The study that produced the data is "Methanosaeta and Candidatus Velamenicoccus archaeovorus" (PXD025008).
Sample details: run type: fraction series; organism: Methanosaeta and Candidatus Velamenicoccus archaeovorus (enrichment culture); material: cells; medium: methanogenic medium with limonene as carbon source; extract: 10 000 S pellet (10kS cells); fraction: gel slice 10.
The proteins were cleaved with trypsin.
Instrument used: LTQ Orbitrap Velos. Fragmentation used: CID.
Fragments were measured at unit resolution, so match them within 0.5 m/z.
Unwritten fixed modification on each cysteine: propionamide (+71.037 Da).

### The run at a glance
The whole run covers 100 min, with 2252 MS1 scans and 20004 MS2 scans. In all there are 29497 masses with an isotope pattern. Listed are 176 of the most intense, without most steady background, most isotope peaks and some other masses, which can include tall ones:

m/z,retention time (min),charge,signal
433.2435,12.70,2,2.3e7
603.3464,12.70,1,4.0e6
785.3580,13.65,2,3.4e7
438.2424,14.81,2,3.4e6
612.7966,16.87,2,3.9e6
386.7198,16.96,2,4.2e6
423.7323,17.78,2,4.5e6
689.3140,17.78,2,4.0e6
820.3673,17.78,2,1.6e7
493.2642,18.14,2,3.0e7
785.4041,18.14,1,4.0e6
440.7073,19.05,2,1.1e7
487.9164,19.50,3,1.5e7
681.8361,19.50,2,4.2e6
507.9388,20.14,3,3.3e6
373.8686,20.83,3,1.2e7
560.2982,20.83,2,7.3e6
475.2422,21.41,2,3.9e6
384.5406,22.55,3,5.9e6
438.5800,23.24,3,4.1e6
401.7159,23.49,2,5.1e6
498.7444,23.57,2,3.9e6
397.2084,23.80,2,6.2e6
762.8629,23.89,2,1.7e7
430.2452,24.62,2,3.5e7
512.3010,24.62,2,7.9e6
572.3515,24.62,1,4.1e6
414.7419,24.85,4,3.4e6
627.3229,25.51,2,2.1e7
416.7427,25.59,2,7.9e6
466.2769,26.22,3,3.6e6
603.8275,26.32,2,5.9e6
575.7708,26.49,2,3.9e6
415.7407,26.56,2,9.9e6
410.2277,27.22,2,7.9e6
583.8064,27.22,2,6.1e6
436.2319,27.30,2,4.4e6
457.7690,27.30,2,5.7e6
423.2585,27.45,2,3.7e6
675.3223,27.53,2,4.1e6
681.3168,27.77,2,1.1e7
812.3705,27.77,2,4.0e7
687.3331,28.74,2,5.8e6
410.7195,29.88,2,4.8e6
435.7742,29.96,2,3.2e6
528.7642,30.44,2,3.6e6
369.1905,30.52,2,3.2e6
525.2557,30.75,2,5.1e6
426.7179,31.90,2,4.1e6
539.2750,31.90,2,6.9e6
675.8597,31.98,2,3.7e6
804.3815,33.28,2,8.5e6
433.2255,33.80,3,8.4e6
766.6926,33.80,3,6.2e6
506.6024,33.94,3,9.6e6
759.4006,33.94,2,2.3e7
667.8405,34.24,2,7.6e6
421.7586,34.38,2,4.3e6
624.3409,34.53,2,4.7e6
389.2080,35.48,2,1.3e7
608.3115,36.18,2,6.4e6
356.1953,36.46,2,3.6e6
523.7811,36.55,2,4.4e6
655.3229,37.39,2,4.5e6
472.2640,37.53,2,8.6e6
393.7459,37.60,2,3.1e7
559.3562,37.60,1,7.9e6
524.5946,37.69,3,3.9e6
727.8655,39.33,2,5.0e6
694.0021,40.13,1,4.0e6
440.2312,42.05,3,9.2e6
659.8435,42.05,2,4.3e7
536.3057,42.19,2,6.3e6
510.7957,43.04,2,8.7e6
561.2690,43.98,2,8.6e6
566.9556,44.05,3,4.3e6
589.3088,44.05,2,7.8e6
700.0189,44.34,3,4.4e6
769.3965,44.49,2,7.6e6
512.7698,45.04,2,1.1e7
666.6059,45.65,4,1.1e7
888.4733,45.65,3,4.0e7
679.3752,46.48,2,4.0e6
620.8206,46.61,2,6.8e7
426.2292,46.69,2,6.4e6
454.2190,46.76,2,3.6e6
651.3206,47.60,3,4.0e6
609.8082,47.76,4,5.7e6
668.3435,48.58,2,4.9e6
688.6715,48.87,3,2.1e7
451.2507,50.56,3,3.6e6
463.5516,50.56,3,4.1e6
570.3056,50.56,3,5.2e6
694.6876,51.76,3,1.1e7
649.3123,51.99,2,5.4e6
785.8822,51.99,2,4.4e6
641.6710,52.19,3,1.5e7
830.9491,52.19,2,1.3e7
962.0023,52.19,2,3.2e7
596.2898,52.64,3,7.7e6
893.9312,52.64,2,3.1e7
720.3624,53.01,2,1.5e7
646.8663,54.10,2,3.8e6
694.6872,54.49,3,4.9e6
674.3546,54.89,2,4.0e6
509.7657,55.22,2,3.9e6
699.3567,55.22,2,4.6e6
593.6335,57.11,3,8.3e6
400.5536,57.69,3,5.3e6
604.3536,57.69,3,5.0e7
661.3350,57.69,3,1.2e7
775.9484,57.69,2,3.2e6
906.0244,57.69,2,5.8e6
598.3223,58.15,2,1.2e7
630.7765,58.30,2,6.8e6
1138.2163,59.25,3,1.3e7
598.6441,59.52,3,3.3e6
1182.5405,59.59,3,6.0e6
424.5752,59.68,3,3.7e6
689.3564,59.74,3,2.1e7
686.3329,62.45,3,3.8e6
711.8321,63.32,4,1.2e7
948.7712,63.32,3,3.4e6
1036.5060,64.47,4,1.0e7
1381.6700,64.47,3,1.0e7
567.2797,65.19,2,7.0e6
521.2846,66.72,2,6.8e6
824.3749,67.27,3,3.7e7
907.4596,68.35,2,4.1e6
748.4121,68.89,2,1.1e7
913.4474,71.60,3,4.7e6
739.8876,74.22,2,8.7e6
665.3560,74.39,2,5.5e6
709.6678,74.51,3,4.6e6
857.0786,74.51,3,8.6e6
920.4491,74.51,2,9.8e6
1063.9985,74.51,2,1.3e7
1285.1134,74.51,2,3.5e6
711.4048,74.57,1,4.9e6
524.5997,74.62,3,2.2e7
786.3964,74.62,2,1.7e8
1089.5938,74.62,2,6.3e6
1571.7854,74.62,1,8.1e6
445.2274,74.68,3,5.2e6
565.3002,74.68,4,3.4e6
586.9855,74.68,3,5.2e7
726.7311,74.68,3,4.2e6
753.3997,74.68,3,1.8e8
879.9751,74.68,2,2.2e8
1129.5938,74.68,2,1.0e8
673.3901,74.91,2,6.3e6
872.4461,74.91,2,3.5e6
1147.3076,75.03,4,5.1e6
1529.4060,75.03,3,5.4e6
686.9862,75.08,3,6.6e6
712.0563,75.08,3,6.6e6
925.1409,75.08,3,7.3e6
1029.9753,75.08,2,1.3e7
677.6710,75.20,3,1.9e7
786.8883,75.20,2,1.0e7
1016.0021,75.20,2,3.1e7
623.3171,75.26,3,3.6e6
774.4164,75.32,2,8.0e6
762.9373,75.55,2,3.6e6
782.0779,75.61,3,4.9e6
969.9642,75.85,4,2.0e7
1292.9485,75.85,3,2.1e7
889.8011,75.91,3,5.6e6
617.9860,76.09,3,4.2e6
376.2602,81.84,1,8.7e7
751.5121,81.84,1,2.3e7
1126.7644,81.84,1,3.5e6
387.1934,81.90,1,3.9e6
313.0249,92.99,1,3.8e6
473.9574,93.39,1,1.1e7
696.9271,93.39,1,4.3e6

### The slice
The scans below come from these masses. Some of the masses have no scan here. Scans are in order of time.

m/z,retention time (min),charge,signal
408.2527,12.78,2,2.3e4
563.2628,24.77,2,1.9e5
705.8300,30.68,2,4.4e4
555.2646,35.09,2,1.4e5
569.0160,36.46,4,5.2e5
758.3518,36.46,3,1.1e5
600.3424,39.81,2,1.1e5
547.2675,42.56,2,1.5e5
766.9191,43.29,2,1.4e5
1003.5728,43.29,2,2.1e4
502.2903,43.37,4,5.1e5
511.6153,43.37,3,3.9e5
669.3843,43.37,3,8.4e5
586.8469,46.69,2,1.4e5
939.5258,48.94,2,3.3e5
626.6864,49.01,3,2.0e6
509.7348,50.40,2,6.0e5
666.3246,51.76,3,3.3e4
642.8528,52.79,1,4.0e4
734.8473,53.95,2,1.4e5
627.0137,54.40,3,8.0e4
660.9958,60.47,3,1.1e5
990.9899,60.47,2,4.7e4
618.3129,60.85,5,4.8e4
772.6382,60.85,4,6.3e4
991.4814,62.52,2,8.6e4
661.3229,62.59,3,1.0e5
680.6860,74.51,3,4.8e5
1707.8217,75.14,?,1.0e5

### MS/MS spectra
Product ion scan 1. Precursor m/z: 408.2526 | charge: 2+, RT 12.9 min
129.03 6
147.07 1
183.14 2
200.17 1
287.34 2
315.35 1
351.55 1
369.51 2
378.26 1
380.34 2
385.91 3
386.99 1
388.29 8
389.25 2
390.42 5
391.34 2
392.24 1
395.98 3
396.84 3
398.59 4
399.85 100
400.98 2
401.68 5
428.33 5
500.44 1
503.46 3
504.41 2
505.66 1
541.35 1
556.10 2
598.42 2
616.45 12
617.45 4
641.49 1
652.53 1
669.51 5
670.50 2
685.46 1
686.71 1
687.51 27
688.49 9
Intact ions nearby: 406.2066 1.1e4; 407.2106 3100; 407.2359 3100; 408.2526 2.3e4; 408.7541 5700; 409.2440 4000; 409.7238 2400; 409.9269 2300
Potential peptides:
1. KAIDGLAK, 85%
2. another sequence or form, 15%
Ion assignments: [(388.29, "y4"), (389.25, "y4 isotope"), (428.33, "b4"), (503.46, "y5"), (616.45, "y6"), (617.45, "y6 isotope"), (687.51, "y7"), (688.49, "y7 isotope")]

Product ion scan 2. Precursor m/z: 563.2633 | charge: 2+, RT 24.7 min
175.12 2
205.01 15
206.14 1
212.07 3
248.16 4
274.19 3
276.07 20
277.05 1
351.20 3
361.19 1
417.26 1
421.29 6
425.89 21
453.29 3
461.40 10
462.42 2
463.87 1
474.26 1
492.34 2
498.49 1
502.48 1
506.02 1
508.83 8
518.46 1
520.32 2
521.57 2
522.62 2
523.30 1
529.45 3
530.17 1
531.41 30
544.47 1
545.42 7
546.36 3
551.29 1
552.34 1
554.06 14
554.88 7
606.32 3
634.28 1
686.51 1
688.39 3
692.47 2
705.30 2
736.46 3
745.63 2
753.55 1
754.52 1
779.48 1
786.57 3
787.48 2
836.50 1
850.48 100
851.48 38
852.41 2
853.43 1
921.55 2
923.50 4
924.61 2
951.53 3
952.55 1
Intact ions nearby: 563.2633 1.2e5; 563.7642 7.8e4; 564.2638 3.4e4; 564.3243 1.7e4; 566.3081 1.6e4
Potential peptides:
1. M(+15.99)GAPM(+15.99)NAFVR, 99%
Ion assignments: [(175.12, "y1"), (205.01, "b2"), (248.16, "a3"), (274.19, "y2"), (276.07, "b3"), (421.29, "y3"), (425.89, "y7^2+"), (461.40, "y8^2+"), (492.34, "y4"), (554.06, "precursor-H2O^2+"), (606.32, "y5"), (688.39, "b7-NH3"), (705.30, "b7"), (736.46, "y6-NH3"), (850.48, "y7"), (851.48, "y7 isotope"), (921.55, "y8"), (923.50, "a9"), (951.53, "b9"), (952.55, "b9 isotope")]

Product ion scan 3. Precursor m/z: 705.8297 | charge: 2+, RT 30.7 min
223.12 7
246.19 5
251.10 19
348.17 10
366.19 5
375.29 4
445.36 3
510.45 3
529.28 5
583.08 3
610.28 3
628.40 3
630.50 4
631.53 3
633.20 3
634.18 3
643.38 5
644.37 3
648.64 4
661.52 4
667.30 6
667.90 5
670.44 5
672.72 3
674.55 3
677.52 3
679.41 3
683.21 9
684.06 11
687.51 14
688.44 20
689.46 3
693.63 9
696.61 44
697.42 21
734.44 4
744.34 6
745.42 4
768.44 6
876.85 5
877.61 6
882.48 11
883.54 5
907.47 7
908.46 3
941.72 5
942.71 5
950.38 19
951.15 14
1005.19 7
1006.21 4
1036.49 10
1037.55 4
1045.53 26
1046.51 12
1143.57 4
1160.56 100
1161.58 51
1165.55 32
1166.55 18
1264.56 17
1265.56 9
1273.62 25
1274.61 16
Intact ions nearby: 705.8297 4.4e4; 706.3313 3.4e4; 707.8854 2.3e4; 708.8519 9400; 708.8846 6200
Potential peptides:
1. HLDYNTYEEVK, 99%
Ion assignments: [(223.12, "a2"), (246.19, "y2"), (251.10, "b2"), (348.17, "b3-H2O"), (366.19, "b3"), (375.29, "y3"), (529.28, "b4"), (643.38, "b5"), (667.30, "y5"), (696.61, "precursor-H2O^2+"), (744.34, "b6"), (745.42, "b6 isotope"), (768.44, "y6"), (882.48, "y7"), (883.54, "y7 isotope"), (907.47, "b7"), (908.46, "b7 isotope"), (1036.49, "b8"), (1037.55, "b8 isotope"), (1045.53, "y8"), (1046.51, "y8 isotope"), (1143.57, "y9-NH3"), (1160.56, "y9"), (1161.58, "y9 isotope"), (1165.55, "b9"), (1166.55, "b9 isotope"), (1264.56, "b10"), (1265.56, "b10 isotope"), (1273.62, "y10"), (1274.61, "y10 isotope")]

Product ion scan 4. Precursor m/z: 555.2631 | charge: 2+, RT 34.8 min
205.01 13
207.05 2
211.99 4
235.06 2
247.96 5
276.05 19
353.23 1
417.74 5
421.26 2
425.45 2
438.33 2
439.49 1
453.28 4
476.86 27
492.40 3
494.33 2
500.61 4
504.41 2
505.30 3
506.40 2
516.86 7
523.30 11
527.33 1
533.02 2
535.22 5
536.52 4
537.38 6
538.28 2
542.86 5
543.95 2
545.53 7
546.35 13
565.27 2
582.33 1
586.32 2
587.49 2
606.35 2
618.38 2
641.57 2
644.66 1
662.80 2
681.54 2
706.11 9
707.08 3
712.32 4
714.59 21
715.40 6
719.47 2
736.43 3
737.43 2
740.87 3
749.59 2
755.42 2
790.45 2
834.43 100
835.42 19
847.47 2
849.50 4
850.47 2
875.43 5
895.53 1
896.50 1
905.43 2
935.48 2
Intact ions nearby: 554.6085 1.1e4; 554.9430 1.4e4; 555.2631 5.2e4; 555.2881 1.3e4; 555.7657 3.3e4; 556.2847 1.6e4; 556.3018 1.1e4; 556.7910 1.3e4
Compared with scan 2, this peptide measures about 16.00 Da lighter. The peaks in common include that scan's b2, b3, y3, y4 and y5. Shifted by that mass, divided by the ion's charge: scan 2's y7 to 834.43, y7^2+ to 417.74, y8^2+ to 453.28.
Potential peptides:
1. M(+15.99)GAPMNAFVR, 99%
Ion assignments: [(205.01, "b2"), (247.96, "a3"), (276.05, "b3"), (417.74, "y7^2+"), (421.26, "y3"), (453.28, "y8^2+"), (492.40, "y4"), (546.35, "precursor-H2O^2+"), (606.35, "y5"), (834.43, "y7"), (835.42, "y7 isotope")]

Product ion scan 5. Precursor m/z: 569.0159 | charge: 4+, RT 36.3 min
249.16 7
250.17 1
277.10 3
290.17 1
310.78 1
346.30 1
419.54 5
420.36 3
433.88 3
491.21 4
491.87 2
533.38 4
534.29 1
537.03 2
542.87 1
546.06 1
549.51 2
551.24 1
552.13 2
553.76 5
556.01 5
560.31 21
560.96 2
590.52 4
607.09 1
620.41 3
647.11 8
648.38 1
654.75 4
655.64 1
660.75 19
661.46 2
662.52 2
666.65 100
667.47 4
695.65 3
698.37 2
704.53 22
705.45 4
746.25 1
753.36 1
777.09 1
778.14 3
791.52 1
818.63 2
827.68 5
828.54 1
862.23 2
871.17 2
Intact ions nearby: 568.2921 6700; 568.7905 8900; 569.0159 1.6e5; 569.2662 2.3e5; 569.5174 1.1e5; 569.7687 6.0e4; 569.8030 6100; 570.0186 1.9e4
Potential peptides:
1. YIGRNDFDLTKGDGTSNEDR, 99%
Ion assignments: [(277.10, "b2"), (433.88, "b7^2+"), (533.38, "y4"), (534.29, "y4 isotope"), (590.52, "y11^2+"), (620.41, "y5"), (647.11, "y12^2+"), (660.75, "y18-H2O^3+"), (666.65, "y18^3+"), (778.14, "y14^2+"), (827.68, "b15^2+")]

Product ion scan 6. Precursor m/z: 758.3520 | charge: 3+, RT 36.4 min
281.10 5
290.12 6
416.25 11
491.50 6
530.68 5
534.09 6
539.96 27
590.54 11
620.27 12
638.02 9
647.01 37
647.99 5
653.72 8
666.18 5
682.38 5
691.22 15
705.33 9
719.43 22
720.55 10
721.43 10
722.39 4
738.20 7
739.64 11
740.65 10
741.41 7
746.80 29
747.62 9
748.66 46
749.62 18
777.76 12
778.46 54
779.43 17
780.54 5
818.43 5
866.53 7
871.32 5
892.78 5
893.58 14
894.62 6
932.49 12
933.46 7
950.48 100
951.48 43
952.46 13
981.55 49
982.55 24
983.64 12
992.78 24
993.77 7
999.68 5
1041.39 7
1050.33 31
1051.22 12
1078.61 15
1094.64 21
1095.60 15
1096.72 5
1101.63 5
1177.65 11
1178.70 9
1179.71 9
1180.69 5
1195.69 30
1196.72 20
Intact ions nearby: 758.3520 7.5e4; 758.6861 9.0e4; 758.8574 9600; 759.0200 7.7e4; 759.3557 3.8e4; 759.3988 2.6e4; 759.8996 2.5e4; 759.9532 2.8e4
The same neutral mass as scan 5, in a different charge state and at about the same time. Recurring here: scan 5's y5, y11^2+ and y12^2+.
Potential peptides:
1. YIGRNDFDLTKGDGTSNEDR, 99%
Ion assignments: [(290.12, "y2"), (491.50, "b8^2+"), (539.96, "y10^2+"), (590.54, "y11^2+"), (620.27, "y5"), (638.02, "y12-H2O^2+"), (647.01, "y12^2+"), (691.22, "b12^2+"), (719.43, "b6"), (720.55, "b6 isotope"), (721.43, "y6"), (722.39, "y6 isotope"), (739.64, "b13-H2O^2+"), (748.66, "b13^2+"), (778.46, "y7"), (779.43, "y7 isotope"), (866.53, "b7"), (892.78, "y16^2+"), (893.58, "y8"), (894.62, "y8 isotope"), (932.49, "y9-H2O"), (950.48, "y9"), (951.48, "y9 isotope"), (981.55, "b8"), (982.55, "b8 isotope"), (992.78, "b18^2+"), (1050.33, "b19^2+"), (1078.61, "y10"), (1094.64, "b9"), (1095.60, "b9 isotope"), (1177.65, "b10-H2O"), (1178.70, "b10-H2O isotope"), (1195.69, "b10"), (1196.72, "b10 isotope")]

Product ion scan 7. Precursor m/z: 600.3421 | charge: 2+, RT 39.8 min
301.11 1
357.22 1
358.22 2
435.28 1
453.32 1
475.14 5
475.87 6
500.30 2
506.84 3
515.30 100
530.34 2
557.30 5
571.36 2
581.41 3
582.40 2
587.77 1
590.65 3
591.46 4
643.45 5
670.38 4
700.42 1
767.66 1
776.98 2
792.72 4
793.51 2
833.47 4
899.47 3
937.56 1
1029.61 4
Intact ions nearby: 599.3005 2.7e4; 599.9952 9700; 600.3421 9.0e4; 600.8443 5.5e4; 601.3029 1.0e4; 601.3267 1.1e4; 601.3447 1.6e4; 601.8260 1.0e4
Potential peptides:
1. GIPVYIGAQGPK, 99%
Ion assignments: [(500.30, "y5"), (515.30, "y10^2+"), (530.34, "b5"), (557.30, "y6"), (591.46, "precursor-H2O^2+"), (643.45, "b6"), (670.38, "y7"), (700.42, "b7"), (833.47, "y8"), (899.47, "b9"), (1029.61, "y10")]

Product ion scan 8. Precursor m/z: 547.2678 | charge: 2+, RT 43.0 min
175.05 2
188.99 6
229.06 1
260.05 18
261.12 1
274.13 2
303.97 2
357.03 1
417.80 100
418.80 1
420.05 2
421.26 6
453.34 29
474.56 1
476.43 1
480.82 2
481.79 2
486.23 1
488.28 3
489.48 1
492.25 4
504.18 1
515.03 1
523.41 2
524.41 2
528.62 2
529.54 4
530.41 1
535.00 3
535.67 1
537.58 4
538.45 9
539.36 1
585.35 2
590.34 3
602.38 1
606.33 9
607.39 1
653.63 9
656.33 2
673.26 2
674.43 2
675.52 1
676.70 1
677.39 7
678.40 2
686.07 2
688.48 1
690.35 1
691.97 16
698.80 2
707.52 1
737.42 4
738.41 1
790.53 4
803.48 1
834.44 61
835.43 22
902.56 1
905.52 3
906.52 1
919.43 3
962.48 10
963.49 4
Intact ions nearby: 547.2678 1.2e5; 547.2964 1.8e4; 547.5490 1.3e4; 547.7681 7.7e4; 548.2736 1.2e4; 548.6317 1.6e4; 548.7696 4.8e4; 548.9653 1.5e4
Relative to scan 4, this peptide measures about 15.99 Da lighter. Recurring here: that scan's y3, y4, y5, y7, y7^2+ and y8^2+. Moved by the same mass: that scan's b2 to 188.99, b3 to 260.05.
Potential peptides:
1. MGAPMNAFVR, 99%
Ion assignments: [(188.99, "b2"), (260.05, "b3"), (274.13, "y2"), (417.80, "y7^2+"), (421.26, "y3"), (453.34, "y8^2+"), (488.28, "b5"), (492.25, "y4"), (538.45, "precursor-H2O^2+"), (606.33, "y5"), (607.39, "y5 isotope"), (656.33, "b7-NH3"), (673.26, "b7"), (737.42, "y6"), (738.41, "y6 isotope"), (834.44, "y7"), (835.43, "y7 isotope"), (905.52, "y8"), (906.52, "y8 isotope"), (919.43, "b9"), (962.48, "y9"), (963.49, "y9 isotope")]

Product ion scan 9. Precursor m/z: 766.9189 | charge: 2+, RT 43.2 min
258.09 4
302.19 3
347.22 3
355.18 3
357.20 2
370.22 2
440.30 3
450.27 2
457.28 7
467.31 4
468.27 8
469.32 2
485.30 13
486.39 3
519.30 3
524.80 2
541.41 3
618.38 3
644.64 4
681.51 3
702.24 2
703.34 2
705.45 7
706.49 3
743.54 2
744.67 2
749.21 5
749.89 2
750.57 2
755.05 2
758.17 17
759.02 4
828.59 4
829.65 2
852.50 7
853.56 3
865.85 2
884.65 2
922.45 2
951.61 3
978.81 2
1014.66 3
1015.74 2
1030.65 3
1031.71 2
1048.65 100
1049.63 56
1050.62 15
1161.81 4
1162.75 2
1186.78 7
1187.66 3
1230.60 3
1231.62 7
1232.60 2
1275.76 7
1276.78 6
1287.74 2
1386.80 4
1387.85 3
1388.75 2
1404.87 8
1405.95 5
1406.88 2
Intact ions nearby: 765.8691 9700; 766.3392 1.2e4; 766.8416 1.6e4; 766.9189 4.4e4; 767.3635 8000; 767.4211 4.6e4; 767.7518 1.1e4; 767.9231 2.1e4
Potential peptides:
1. KENIPVFSVGDTVK, 99%
Ion assignments: [(258.09, "b2"), (347.22, "y3"), (355.18, "b3-NH3"), (457.28, "a4"), (467.31, "b4-H2O"), (468.27, "b4-NH3"), (469.32, "b4-NH3 isotope"), (485.30, "b4"), (486.39, "b4 isotope"), (519.30, "y5"), (618.38, "y6"), (681.51, "b6"), (705.45, "y7"), (706.49, "y7 isotope"), (758.17, "precursor-H2O^2+"), (828.59, "b7"), (829.65, "b7 isotope"), (852.50, "y8"), (853.56, "y8 isotope"), (951.61, "y9"), (1014.66, "b9"), (1015.74, "b9 isotope"), (1030.65, "y10-H2O"), (1048.65, "y10"), (1049.63, "y10 isotope"), (1161.81, "y11"), (1162.75, "y11 isotope"), (1186.78, "b11"), (1187.66, "b11 isotope"), (1275.76, "y12"), (1276.78, "y12 isotope"), (1287.74, "b12"), (1404.87, "y13"), (1405.95, "y13 isotope")]

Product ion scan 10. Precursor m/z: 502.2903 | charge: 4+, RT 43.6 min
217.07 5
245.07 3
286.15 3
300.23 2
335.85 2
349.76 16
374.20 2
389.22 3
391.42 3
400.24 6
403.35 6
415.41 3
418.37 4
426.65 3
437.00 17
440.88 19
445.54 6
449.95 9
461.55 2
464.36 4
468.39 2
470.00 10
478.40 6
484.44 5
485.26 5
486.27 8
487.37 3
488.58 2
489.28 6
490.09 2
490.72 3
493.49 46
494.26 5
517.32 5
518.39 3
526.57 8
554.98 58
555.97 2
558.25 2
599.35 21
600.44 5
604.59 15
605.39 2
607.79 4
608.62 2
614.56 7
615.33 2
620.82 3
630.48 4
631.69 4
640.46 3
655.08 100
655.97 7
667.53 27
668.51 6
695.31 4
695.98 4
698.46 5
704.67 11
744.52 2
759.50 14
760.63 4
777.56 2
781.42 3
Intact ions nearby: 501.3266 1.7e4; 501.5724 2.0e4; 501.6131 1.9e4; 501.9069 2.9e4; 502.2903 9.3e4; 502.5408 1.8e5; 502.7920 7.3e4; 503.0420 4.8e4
Potential peptides:
1. KNDQIVTVGGIHGTIINVK, 99%
Ion assignments: [(349.76, "b6^2+"), (437.00, "y13^3+"), (440.88, "b13^3+ or b8-H2O^2+"), (449.95, "b8^2+"), (486.27, "b4"), (487.37, "b4 isotope"), (526.57, "y10^2+"), (554.98, "y11^2+"), (599.35, "b5"), (600.44, "b5 isotope"), (604.59, "y12^2+"), (655.08, "y13^2+"), (698.46, "b6"), (704.67, "y14^2+"), (744.52, "y7")]

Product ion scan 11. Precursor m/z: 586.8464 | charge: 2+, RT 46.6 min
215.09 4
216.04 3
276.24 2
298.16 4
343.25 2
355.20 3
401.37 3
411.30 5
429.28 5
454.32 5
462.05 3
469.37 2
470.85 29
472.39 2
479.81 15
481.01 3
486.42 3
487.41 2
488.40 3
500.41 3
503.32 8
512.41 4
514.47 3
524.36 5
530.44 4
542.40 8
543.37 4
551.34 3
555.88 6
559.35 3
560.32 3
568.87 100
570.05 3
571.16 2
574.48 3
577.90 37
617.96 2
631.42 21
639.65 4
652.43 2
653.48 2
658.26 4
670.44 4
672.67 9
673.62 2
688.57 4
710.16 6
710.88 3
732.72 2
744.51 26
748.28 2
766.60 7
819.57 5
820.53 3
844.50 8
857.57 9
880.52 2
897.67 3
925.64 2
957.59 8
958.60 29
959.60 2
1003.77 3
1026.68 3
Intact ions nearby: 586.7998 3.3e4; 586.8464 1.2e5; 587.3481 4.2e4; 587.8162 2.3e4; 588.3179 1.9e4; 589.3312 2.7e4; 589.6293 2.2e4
Potential peptides:
1. LTTLIQNLEK, 99%
Ion assignments: [(215.09, "b2"), (276.24, "y2"), (298.16, "b3-H2O"), (401.37, "a4"), (411.30, "b4-H2O"), (429.28, "b4"), (470.85, "y8-H2O^2+"), (479.81, "y8^2+"), (503.32, "y4"), (524.36, "b5-H2O"), (542.40, "b5"), (577.90, "precursor-H2O^2+"), (631.42, "y5"), (652.43, "b6-H2O"), (653.48, "b6-NH3"), (670.44, "b6"), (744.51, "y6"), (857.57, "y7"), (880.52, "b8-NH3"), (897.67, "b8"), (958.60, "y8"), (959.60, "y8 isotope"), (1026.68, "b9")]

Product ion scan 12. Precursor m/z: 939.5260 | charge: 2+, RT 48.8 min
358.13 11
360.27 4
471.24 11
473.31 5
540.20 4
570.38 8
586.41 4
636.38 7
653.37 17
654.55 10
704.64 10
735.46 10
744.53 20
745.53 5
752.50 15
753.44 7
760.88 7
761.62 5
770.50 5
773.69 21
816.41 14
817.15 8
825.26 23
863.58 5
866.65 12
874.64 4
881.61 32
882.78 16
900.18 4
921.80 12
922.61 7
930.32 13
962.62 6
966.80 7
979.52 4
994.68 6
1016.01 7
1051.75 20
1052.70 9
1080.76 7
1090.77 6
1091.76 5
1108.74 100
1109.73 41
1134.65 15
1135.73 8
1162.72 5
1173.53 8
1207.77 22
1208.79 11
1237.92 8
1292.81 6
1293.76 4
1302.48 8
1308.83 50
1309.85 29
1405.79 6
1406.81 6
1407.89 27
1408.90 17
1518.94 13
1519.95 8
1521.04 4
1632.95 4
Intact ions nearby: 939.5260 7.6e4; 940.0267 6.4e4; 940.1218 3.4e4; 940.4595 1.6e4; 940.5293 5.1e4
Relative to scan 10, this peptide measures about 128.09 Da lighter. Shared peaks include scan 10's y7 and y14^2+. Moved by the same mass: that scan's b4 to 358.13 (b3 here), b5 to 471.24 (b4 here), b6 to 570.38 (b5 here).
Potential peptides:
1. NDQIVTVGGIHGTIINVK, 99%
Ion assignments: [(358.13, "b3"), (360.27, "y3"), (471.24, "b4"), (473.31, "y4"), (570.38, "b5"), (586.41, "y5"), (653.37, "b6-H2O"), (704.64, "y14^2+"), (744.53, "y7"), (745.53, "y7 isotope"), (752.50, "b7-H2O"), (770.50, "b7"), (825.26, "y16^2+"), (863.58, "y8-H2O"), (866.65, "b17^2+ or b9-H2O"), (881.61, "y8"), (882.78, "y8 isotope"), (979.52, "b10-H2O"), (994.68, "y9"), (1051.75, "y10"), (1052.70, "y10 isotope"), (1090.77, "y11-H2O"), (1108.74, "y11"), (1109.73, "y11 isotope"), (1134.65, "b11"), (1135.73, "b11 isotope"), (1207.77, "y12"), (1208.79, "y12 isotope"), (1292.81, "b13"), (1293.76, "b13 isotope"), (1308.83, "y13"), (1309.85, "y13 isotope"), (1405.79, "b14"), (1406.81, "b14 isotope"), (1407.89, "y14"), (1408.90, "y14 isotope"), (1518.94, "b15"), (1519.95, "b15 isotope"), (1632.95, "b16")]

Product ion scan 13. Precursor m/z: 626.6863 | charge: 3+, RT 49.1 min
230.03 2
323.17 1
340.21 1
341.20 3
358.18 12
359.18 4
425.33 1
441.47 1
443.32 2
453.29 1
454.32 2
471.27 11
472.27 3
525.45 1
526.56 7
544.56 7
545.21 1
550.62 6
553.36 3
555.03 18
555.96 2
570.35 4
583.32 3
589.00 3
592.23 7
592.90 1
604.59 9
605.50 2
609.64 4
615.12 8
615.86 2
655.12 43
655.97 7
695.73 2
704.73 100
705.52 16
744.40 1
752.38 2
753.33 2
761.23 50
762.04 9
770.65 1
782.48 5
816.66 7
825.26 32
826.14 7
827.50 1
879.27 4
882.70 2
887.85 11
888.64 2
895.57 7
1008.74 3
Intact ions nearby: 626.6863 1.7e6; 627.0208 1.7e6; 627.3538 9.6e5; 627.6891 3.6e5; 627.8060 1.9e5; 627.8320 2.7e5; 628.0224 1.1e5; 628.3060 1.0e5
The same neutral mass as scan 12, in a different charge state and at about the same time. The peaks in common include that scan's b3, b4, b5, y14^2+ and y16^2+.
Potential peptides:
1. NDQIVTVGGIHGTIINVK, 99%
Ion assignments: [(230.03, "b2"), (341.20, "b3-NH3"), (358.18, "b3"), (359.18, "b3 isotope"), (454.32, "b4-NH3"), (471.27, "b4"), (472.27, "b4 isotope"), (526.56, "y10^2+"), (553.36, "b5-NH3"), (555.03, "y11^2+"), (570.35, "b5"), (604.59, "y12^2+"), (655.12, "y13^2+"), (704.73, "y14^2+"), (761.23, "y15^2+"), (825.26, "y16^2+"), (882.70, "y17^2+")]

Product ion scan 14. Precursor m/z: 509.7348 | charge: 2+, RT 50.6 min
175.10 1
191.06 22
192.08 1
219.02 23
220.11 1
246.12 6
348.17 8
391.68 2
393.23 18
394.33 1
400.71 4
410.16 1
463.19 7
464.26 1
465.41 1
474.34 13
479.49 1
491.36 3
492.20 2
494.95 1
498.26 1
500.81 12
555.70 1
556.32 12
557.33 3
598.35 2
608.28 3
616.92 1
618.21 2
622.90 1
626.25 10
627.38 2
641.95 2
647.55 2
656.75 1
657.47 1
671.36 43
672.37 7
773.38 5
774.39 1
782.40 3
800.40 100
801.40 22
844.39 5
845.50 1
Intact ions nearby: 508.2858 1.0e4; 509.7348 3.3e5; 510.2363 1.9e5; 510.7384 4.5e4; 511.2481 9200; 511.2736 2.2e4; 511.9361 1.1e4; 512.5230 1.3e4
Potential peptides:
1. AFEDYFAR, 99%
Ion assignments: [(191.06, "a2"), (219.02, "b2"), (246.12, "y2"), (348.17, "b3"), (393.23, "y3"), (394.33, "y3 isotope"), (400.71, "y6^2+"), (463.19, "b4"), (464.26, "b4 isotope"), (474.34, "y7^2+"), (500.81, "precursor-H2O^2+"), (556.32, "y4"), (557.33, "y4 isotope"), (598.35, "a5"), (608.28, "b5-H2O"), (626.25, "b5"), (627.38, "b5 isotope"), (671.36, "y5"), (672.37, "y5 isotope"), (773.38, "b6"), (774.39, "b6 isotope"), (782.40, "y6-H2O"), (800.40, "y6"), (801.40, "y6 isotope"), (844.39, "b7"), (845.50, "b7 isotope")]

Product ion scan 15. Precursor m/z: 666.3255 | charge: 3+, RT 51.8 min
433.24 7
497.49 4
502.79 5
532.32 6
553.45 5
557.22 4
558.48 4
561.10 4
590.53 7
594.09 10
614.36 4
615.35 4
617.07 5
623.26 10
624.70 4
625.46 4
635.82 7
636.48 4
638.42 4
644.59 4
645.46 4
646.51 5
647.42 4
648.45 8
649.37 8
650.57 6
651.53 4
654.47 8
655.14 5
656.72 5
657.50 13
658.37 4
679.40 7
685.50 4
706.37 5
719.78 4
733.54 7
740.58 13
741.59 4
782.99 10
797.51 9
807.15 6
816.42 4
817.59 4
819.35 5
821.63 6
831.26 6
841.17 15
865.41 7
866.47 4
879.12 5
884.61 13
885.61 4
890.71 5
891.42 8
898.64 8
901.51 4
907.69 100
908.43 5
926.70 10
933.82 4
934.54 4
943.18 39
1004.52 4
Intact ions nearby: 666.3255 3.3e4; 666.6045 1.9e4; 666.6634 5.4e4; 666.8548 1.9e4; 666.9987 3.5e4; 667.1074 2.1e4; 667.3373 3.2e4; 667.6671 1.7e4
Potential peptides:
1. VVTM(+15.99)SEDILQGEFVNGSR, 90%
Ion assignments: [(433.24, "y4"), (532.32, "y5"), (679.40, "y6"), (782.99, "b14^2+"), (865.41, "y8"), (866.47, "y8 isotope"), (891.42, "b8"), (1004.52, "b9")]

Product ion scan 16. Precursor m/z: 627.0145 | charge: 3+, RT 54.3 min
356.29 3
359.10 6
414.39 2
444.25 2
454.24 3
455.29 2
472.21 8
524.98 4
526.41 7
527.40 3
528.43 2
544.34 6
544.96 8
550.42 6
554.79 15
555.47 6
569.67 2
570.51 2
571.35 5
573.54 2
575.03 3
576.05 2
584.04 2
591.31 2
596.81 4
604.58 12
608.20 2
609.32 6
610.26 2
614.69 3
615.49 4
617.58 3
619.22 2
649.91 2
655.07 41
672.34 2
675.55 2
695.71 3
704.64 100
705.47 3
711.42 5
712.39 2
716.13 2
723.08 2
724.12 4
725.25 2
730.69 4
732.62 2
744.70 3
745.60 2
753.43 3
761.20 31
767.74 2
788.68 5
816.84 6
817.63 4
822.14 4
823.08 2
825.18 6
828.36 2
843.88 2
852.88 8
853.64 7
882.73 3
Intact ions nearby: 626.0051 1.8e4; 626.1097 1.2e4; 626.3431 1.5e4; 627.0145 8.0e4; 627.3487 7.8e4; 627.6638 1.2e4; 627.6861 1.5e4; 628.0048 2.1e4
Compared with scan 13, the neutral mass is about 0.98 Da heavier. Shared peaks include scan 13's y11^2+, y12^2+, y13^2+, y14^2+ and y15^2+.
Potential peptides:
1. N(+0.98)DQIVTVGGIHGTIINVK, 90%
2. NDQ(+0.98)IVTVGGIHGTIINVK, 10%
The doubt is over which residue is modified.
Ion assignments (top candidate): [(359.10, "b3"), (472.21, "b4"), (554.79, "y11^2+"), (571.35, "b5"), (604.58, "y12^2+"), (655.07, "y13^2+"), (672.34, "b6"), (704.64, "y14^2+"), (761.20, "y15^2+")]

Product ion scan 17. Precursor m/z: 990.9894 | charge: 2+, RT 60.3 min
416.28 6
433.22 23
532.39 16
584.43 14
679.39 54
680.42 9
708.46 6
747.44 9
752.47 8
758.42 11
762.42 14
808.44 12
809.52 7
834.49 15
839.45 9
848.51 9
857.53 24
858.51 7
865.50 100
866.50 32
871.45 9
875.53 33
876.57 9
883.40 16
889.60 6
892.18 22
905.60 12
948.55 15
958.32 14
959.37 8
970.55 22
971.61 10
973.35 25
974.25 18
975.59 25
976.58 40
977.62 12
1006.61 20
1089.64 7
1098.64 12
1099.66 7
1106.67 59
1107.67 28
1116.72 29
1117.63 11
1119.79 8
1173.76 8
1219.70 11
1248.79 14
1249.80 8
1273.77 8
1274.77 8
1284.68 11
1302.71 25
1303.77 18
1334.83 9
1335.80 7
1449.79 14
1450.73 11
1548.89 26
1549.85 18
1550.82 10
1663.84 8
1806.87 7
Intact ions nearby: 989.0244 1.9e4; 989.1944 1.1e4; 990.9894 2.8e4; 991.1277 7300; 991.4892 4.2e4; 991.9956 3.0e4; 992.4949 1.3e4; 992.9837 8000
Relative to scan 15, this peptide measures about 15.99 Da lighter. Shared peaks include scan 15's y4, y5, y6 and y8. Shifted by that mass: scan 15's b8 to 875.53.
Potential peptides:
1. VVTMSEDILQGEFVNGSR, 99%
Ion assignments: [(416.28, "y4-NH3"), (433.22, "y4"), (532.39, "y5"), (679.39, "y6"), (680.42, "y6 isotope"), (762.42, "b7"), (808.44, "y7"), (809.52, "y7 isotope"), (848.51, "y8-NH3"), (857.53, "b8-H2O"), (865.50, "y8"), (866.50, "y8 isotope"), (875.53, "b8"), (876.57, "b8 isotope"), (892.18, "y16^2+"), (970.55, "b9-H2O"), (971.61, "b9-H2O isotope"), (975.59, "y9-H2O"), (976.58, "y9-NH3"), (977.62, "y9-NH3 isotope"), (1089.64, "y10-NH3"), (1098.64, "b10-H2O"), (1106.67, "y10"), (1107.67, "y10 isotope"), (1116.72, "b10"), (1117.63, "b10 isotope"), (1173.76, "b11"), (1219.70, "y11"), (1274.77, "a12"), (1284.68, "b12-H2O"), (1302.71, "b12"), (1303.77, "b12 isotope"), (1334.83, "y12"), (1335.80, "y12 isotope"), (1449.79, "b13"), (1450.73, "b13 isotope"), (1548.89, "b14"), (1549.85, "b14 isotope"), (1550.82, "y14"), (1663.84, "y15-H2O"), (1806.87, "b17")]

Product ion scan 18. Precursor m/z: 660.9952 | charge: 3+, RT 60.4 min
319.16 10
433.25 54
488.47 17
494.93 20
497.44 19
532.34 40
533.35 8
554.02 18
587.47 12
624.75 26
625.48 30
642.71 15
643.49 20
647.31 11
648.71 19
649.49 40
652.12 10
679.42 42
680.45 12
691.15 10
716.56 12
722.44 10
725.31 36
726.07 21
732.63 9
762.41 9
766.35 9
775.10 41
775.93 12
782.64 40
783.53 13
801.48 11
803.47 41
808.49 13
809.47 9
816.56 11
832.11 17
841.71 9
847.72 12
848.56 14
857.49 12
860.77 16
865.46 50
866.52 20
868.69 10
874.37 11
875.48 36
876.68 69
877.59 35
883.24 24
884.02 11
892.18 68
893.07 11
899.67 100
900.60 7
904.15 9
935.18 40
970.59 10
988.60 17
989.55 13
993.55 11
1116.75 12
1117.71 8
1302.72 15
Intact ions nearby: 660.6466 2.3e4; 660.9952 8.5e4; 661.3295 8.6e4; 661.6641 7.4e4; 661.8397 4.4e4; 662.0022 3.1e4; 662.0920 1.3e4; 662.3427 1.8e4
The same neutral mass as scan 17, at another charge and at about the same time. Shared peaks include scan 17's b10, b12, y4, y5, y6, y7, y8 and y16^2+.
Potential peptides:
1. VVTMSEDILQGEFVNGSR, 99%
Ion assignments: [(319.16, "y3"), (433.25, "y4"), (488.47, "y9-H2O^2+"), (494.93, "b9^2+"), (497.44, "y9^2+"), (532.34, "y5"), (533.35, "y5 isotope"), (554.02, "y10^2+"), (587.47, "b11^2+"), (647.31, "b6"), (652.12, "b12^2+"), (679.42, "y6"), (680.45, "y6 isotope"), (716.56, "b13-H2O^2+"), (725.31, "b13^2+"), (732.63, "y13^2+"), (762.41, "b7"), (775.10, "b14^2+"), (808.49, "y7"), (809.47, "y7 isotope"), (832.11, "b15^2+"), (841.71, "y15^2+"), (857.49, "b8-H2O"), (860.77, "b16^2+"), (865.46, "y8"), (866.52, "y8 isotope"), (875.48, "b8"), (892.18, "y16^2+"), (904.15, "b17^2+"), (988.60, "b9"), (989.55, "b9 isotope"), (993.55, "y9"), (1116.75, "b10"), (1117.71, "b10 isotope"), (1302.72, "b12")]

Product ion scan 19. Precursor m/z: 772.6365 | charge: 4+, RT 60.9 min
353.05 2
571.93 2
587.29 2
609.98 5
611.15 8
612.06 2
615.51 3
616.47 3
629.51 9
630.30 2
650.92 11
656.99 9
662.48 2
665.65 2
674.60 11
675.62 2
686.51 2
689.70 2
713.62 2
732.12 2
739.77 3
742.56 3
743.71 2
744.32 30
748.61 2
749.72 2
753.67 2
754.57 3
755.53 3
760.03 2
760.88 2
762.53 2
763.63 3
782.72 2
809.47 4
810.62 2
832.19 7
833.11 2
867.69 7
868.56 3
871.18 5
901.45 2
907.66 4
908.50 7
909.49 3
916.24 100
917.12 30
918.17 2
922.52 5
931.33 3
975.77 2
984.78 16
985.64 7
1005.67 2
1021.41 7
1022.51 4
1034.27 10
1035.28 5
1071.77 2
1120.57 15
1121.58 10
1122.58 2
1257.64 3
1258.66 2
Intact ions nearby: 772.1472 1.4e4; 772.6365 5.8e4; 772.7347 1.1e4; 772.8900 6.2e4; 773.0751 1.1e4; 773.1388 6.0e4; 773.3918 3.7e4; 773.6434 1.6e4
Potential peptides:
1. DRDYINMIVHPAVTDEGTLIENRYPR, 99%
Ion assignments: [(609.98, "y10^2+"), (629.51, "b10^2+"), (650.92, "y17-H2O^3+"), (656.99, "y17^3+"), (674.60, "y11^2+"), (832.19, "y14^2+"), (867.69, "y15^2+"), (871.18, "b15^2+"), (908.50, "b7"), (909.49, "b7 isotope"), (916.24, "y16^2+"), (984.78, "y17^2+"), (1021.41, "b8"), (1022.51, "b8 isotope"), (1034.27, "y18^2+"), (1120.57, "b9"), (1121.58, "b9 isotope"), (1257.64, "b10"), (1258.66, "b10 isotope")]

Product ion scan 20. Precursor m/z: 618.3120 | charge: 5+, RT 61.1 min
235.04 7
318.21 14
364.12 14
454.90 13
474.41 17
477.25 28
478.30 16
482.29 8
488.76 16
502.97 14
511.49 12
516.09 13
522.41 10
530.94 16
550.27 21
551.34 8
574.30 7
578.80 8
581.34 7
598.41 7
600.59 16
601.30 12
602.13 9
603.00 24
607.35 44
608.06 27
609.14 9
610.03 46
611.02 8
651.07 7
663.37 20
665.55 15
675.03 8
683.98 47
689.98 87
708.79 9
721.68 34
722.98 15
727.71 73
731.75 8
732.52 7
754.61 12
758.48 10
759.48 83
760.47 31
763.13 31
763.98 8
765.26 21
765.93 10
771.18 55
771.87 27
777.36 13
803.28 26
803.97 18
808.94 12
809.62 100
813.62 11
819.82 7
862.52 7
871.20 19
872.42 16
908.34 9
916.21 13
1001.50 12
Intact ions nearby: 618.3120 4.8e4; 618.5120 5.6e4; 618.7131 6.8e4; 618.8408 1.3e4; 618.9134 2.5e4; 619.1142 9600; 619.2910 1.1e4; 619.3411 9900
The same neutral mass as scan 19, in a different charge state and at about the same time. Recurring here: that scan's b7, b15^2+, y10^2+ and y16^2+.
Potential peptides:
1. DRDYINMIVHPAVTDEGTLIENRYPR, 99%
Ion assignments: [(454.90, "b7^2+"), (474.41, "y7^2+"), (511.49, "b8^2+"), (530.94, "y8^2+"), (550.27, "b4"), (551.34, "b4 isotope"), (574.30, "y4-NH3"), (578.80, "y15^3+"), (610.03, "y10^2+"), (663.37, "b5"), (689.98, "y18^3+"), (727.71, "y19^3+"), (731.75, "y12^2+"), (763.13, "b13^2+"), (771.18, "y20^3+"), (777.36, "b6"), (813.62, "b14^2+"), (871.20, "b15^2+"), (908.34, "b7"), (916.21, "y16^2+")]

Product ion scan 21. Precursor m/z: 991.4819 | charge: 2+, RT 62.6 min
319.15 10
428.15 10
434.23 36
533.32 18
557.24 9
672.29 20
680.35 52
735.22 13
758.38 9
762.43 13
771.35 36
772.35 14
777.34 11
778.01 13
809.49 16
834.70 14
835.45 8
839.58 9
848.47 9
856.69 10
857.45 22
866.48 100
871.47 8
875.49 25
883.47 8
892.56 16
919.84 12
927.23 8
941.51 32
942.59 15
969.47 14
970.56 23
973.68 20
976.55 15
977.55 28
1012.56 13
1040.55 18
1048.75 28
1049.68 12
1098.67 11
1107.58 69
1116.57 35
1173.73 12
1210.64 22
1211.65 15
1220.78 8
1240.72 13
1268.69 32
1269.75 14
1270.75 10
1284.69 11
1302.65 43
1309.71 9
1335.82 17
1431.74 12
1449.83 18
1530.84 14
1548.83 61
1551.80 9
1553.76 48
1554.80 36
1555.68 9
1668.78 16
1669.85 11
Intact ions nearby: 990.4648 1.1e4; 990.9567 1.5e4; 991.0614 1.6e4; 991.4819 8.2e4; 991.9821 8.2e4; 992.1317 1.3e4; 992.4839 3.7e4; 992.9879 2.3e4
Relative to scan 17, the neutral mass is about 0.98 Da heavier. Recurring here: that scan's b7, b8, b10, b11, b12, b13, b14 and y16^2+.
Potential peptides:
1. VVTMSEDILQGEFVN(+0.98)GSR, 95%
Ion assignments: [(319.15, "y3"), (434.23, "y4"), (533.32, "y5"), (680.35, "y6"), (762.43, "b7"), (809.49, "y7"), (848.47, "y8-H2O"), (857.45, "b8-H2O"), (866.48, "y8"), (875.49, "b8"), (883.47, "y16-H2O^2+"), (892.56, "y16^2+"), (970.56, "b9-H2O"), (976.55, "y9-H2O"), (1098.67, "b10-H2O"), (1107.58, "y10"), (1116.57, "b10"), (1173.73, "b11"), (1220.78, "y11"), (1284.69, "b12-H2O"), (1302.65, "b12"), (1335.82, "y12"), (1431.74, "b13-H2O"), (1449.83, "b13"), (1530.84, "b14-H2O"), (1548.83, "b14"), (1551.80, "y14")]

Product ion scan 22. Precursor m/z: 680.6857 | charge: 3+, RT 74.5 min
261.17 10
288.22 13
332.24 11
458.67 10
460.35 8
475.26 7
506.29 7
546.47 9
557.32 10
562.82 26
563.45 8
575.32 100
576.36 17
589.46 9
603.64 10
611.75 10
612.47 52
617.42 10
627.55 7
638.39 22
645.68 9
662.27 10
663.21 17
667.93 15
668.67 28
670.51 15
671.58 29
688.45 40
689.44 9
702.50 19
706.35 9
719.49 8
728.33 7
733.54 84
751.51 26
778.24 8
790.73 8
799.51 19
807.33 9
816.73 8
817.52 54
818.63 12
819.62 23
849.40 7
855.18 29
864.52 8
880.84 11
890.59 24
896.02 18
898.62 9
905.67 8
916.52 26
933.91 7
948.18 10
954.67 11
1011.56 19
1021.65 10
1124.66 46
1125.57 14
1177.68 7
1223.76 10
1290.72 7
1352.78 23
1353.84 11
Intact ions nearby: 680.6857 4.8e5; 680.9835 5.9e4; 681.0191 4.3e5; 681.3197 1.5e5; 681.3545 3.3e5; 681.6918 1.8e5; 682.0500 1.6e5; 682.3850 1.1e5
Potential peptides:
1. IFAPYNTFGIVEIN(+0.98)GDLR, 98%
Ion assignments: [(261.17, "b2"), (288.22, "y2 or y5^2+"), (332.24, "b3"), (460.35, "y4"), (557.32, "y5-H2O"), (562.82, "b10^2+"), (575.32, "y5"), (576.36, "y5 isotope"), (603.64, "b11-H2O^2+"), (612.47, "b11^2+"), (617.42, "y11^2+"), (667.93, "y12^2+ or b12-H2O^2+"), (670.51, "y6-H2O"), (688.45, "y6"), (706.35, "b6"), (733.54, "b13^2+"), (799.51, "y7-H2O"), (807.33, "b7"), (817.52, "y7"), (818.63, "y7 isotope"), (819.62, "b15^2+"), (855.18, "y15^2+"), (890.59, "y16^2+"), (898.62, "y8-H2O"), (916.52, "y8"), (954.67, "b8"), (1011.56, "b9"), (1124.66, "b10"), (1125.57, "b10 isotope"), (1223.76, "b11"), (1352.78, "b12"), (1353.84, "b12 isotope")]

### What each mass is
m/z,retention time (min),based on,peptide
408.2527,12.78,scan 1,KAIDGLAK
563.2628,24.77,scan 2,M(+15.99)GAPM(+15.99)NAFVR
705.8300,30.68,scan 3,HLDYNTYEEVK
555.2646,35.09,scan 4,M(+15.99)GAPMNAFVR
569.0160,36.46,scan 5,YIGRNDFDLTKGDGTSNEDR
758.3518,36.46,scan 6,YIGRNDFDLTKGDGTSNEDR
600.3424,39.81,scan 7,GIPVYIGAQGPK
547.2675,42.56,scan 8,MGAPMNAFVR
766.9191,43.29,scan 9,KENIPVFSVGDTVK
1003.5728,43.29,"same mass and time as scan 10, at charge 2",KNDQIVTVGGIHGTIINVK
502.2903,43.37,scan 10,KNDQIVTVGGIHGTIINVK
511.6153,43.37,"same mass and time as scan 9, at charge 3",KENIPVFSVGDTVK
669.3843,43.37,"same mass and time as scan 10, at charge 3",KNDQIVTVGGIHGTIINVK
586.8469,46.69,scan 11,LTTLIQNLEK
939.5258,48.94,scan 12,NDQIVTVGGIHGTIINVK
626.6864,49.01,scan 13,NDQIVTVGGIHGTIINVK
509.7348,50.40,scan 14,AFEDYFAR
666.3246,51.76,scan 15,VVTM(+15.99)SEDILQGEFVNGSR
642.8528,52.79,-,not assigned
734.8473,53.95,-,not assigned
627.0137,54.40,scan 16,N(+0.98)DQIVTVGGIHGTIINVK (site uncertain)
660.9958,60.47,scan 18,VVTMSEDILQGEFVNGSR
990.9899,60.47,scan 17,VVTMSEDILQGEFVNGSR
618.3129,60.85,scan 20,DRDYINMIVHPAVTDEGTLIENRYPR
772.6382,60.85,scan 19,DRDYINMIVHPAVTDEGTLIENRYPR
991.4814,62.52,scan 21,VVTMSEDILQGEFVN(+0.98)GSR
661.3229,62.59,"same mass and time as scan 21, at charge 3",VVTMSEDILQGEFVN(+0.98)GSR
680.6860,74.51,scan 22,IFAPYNTFGIVEIN(+0.98)GDLR
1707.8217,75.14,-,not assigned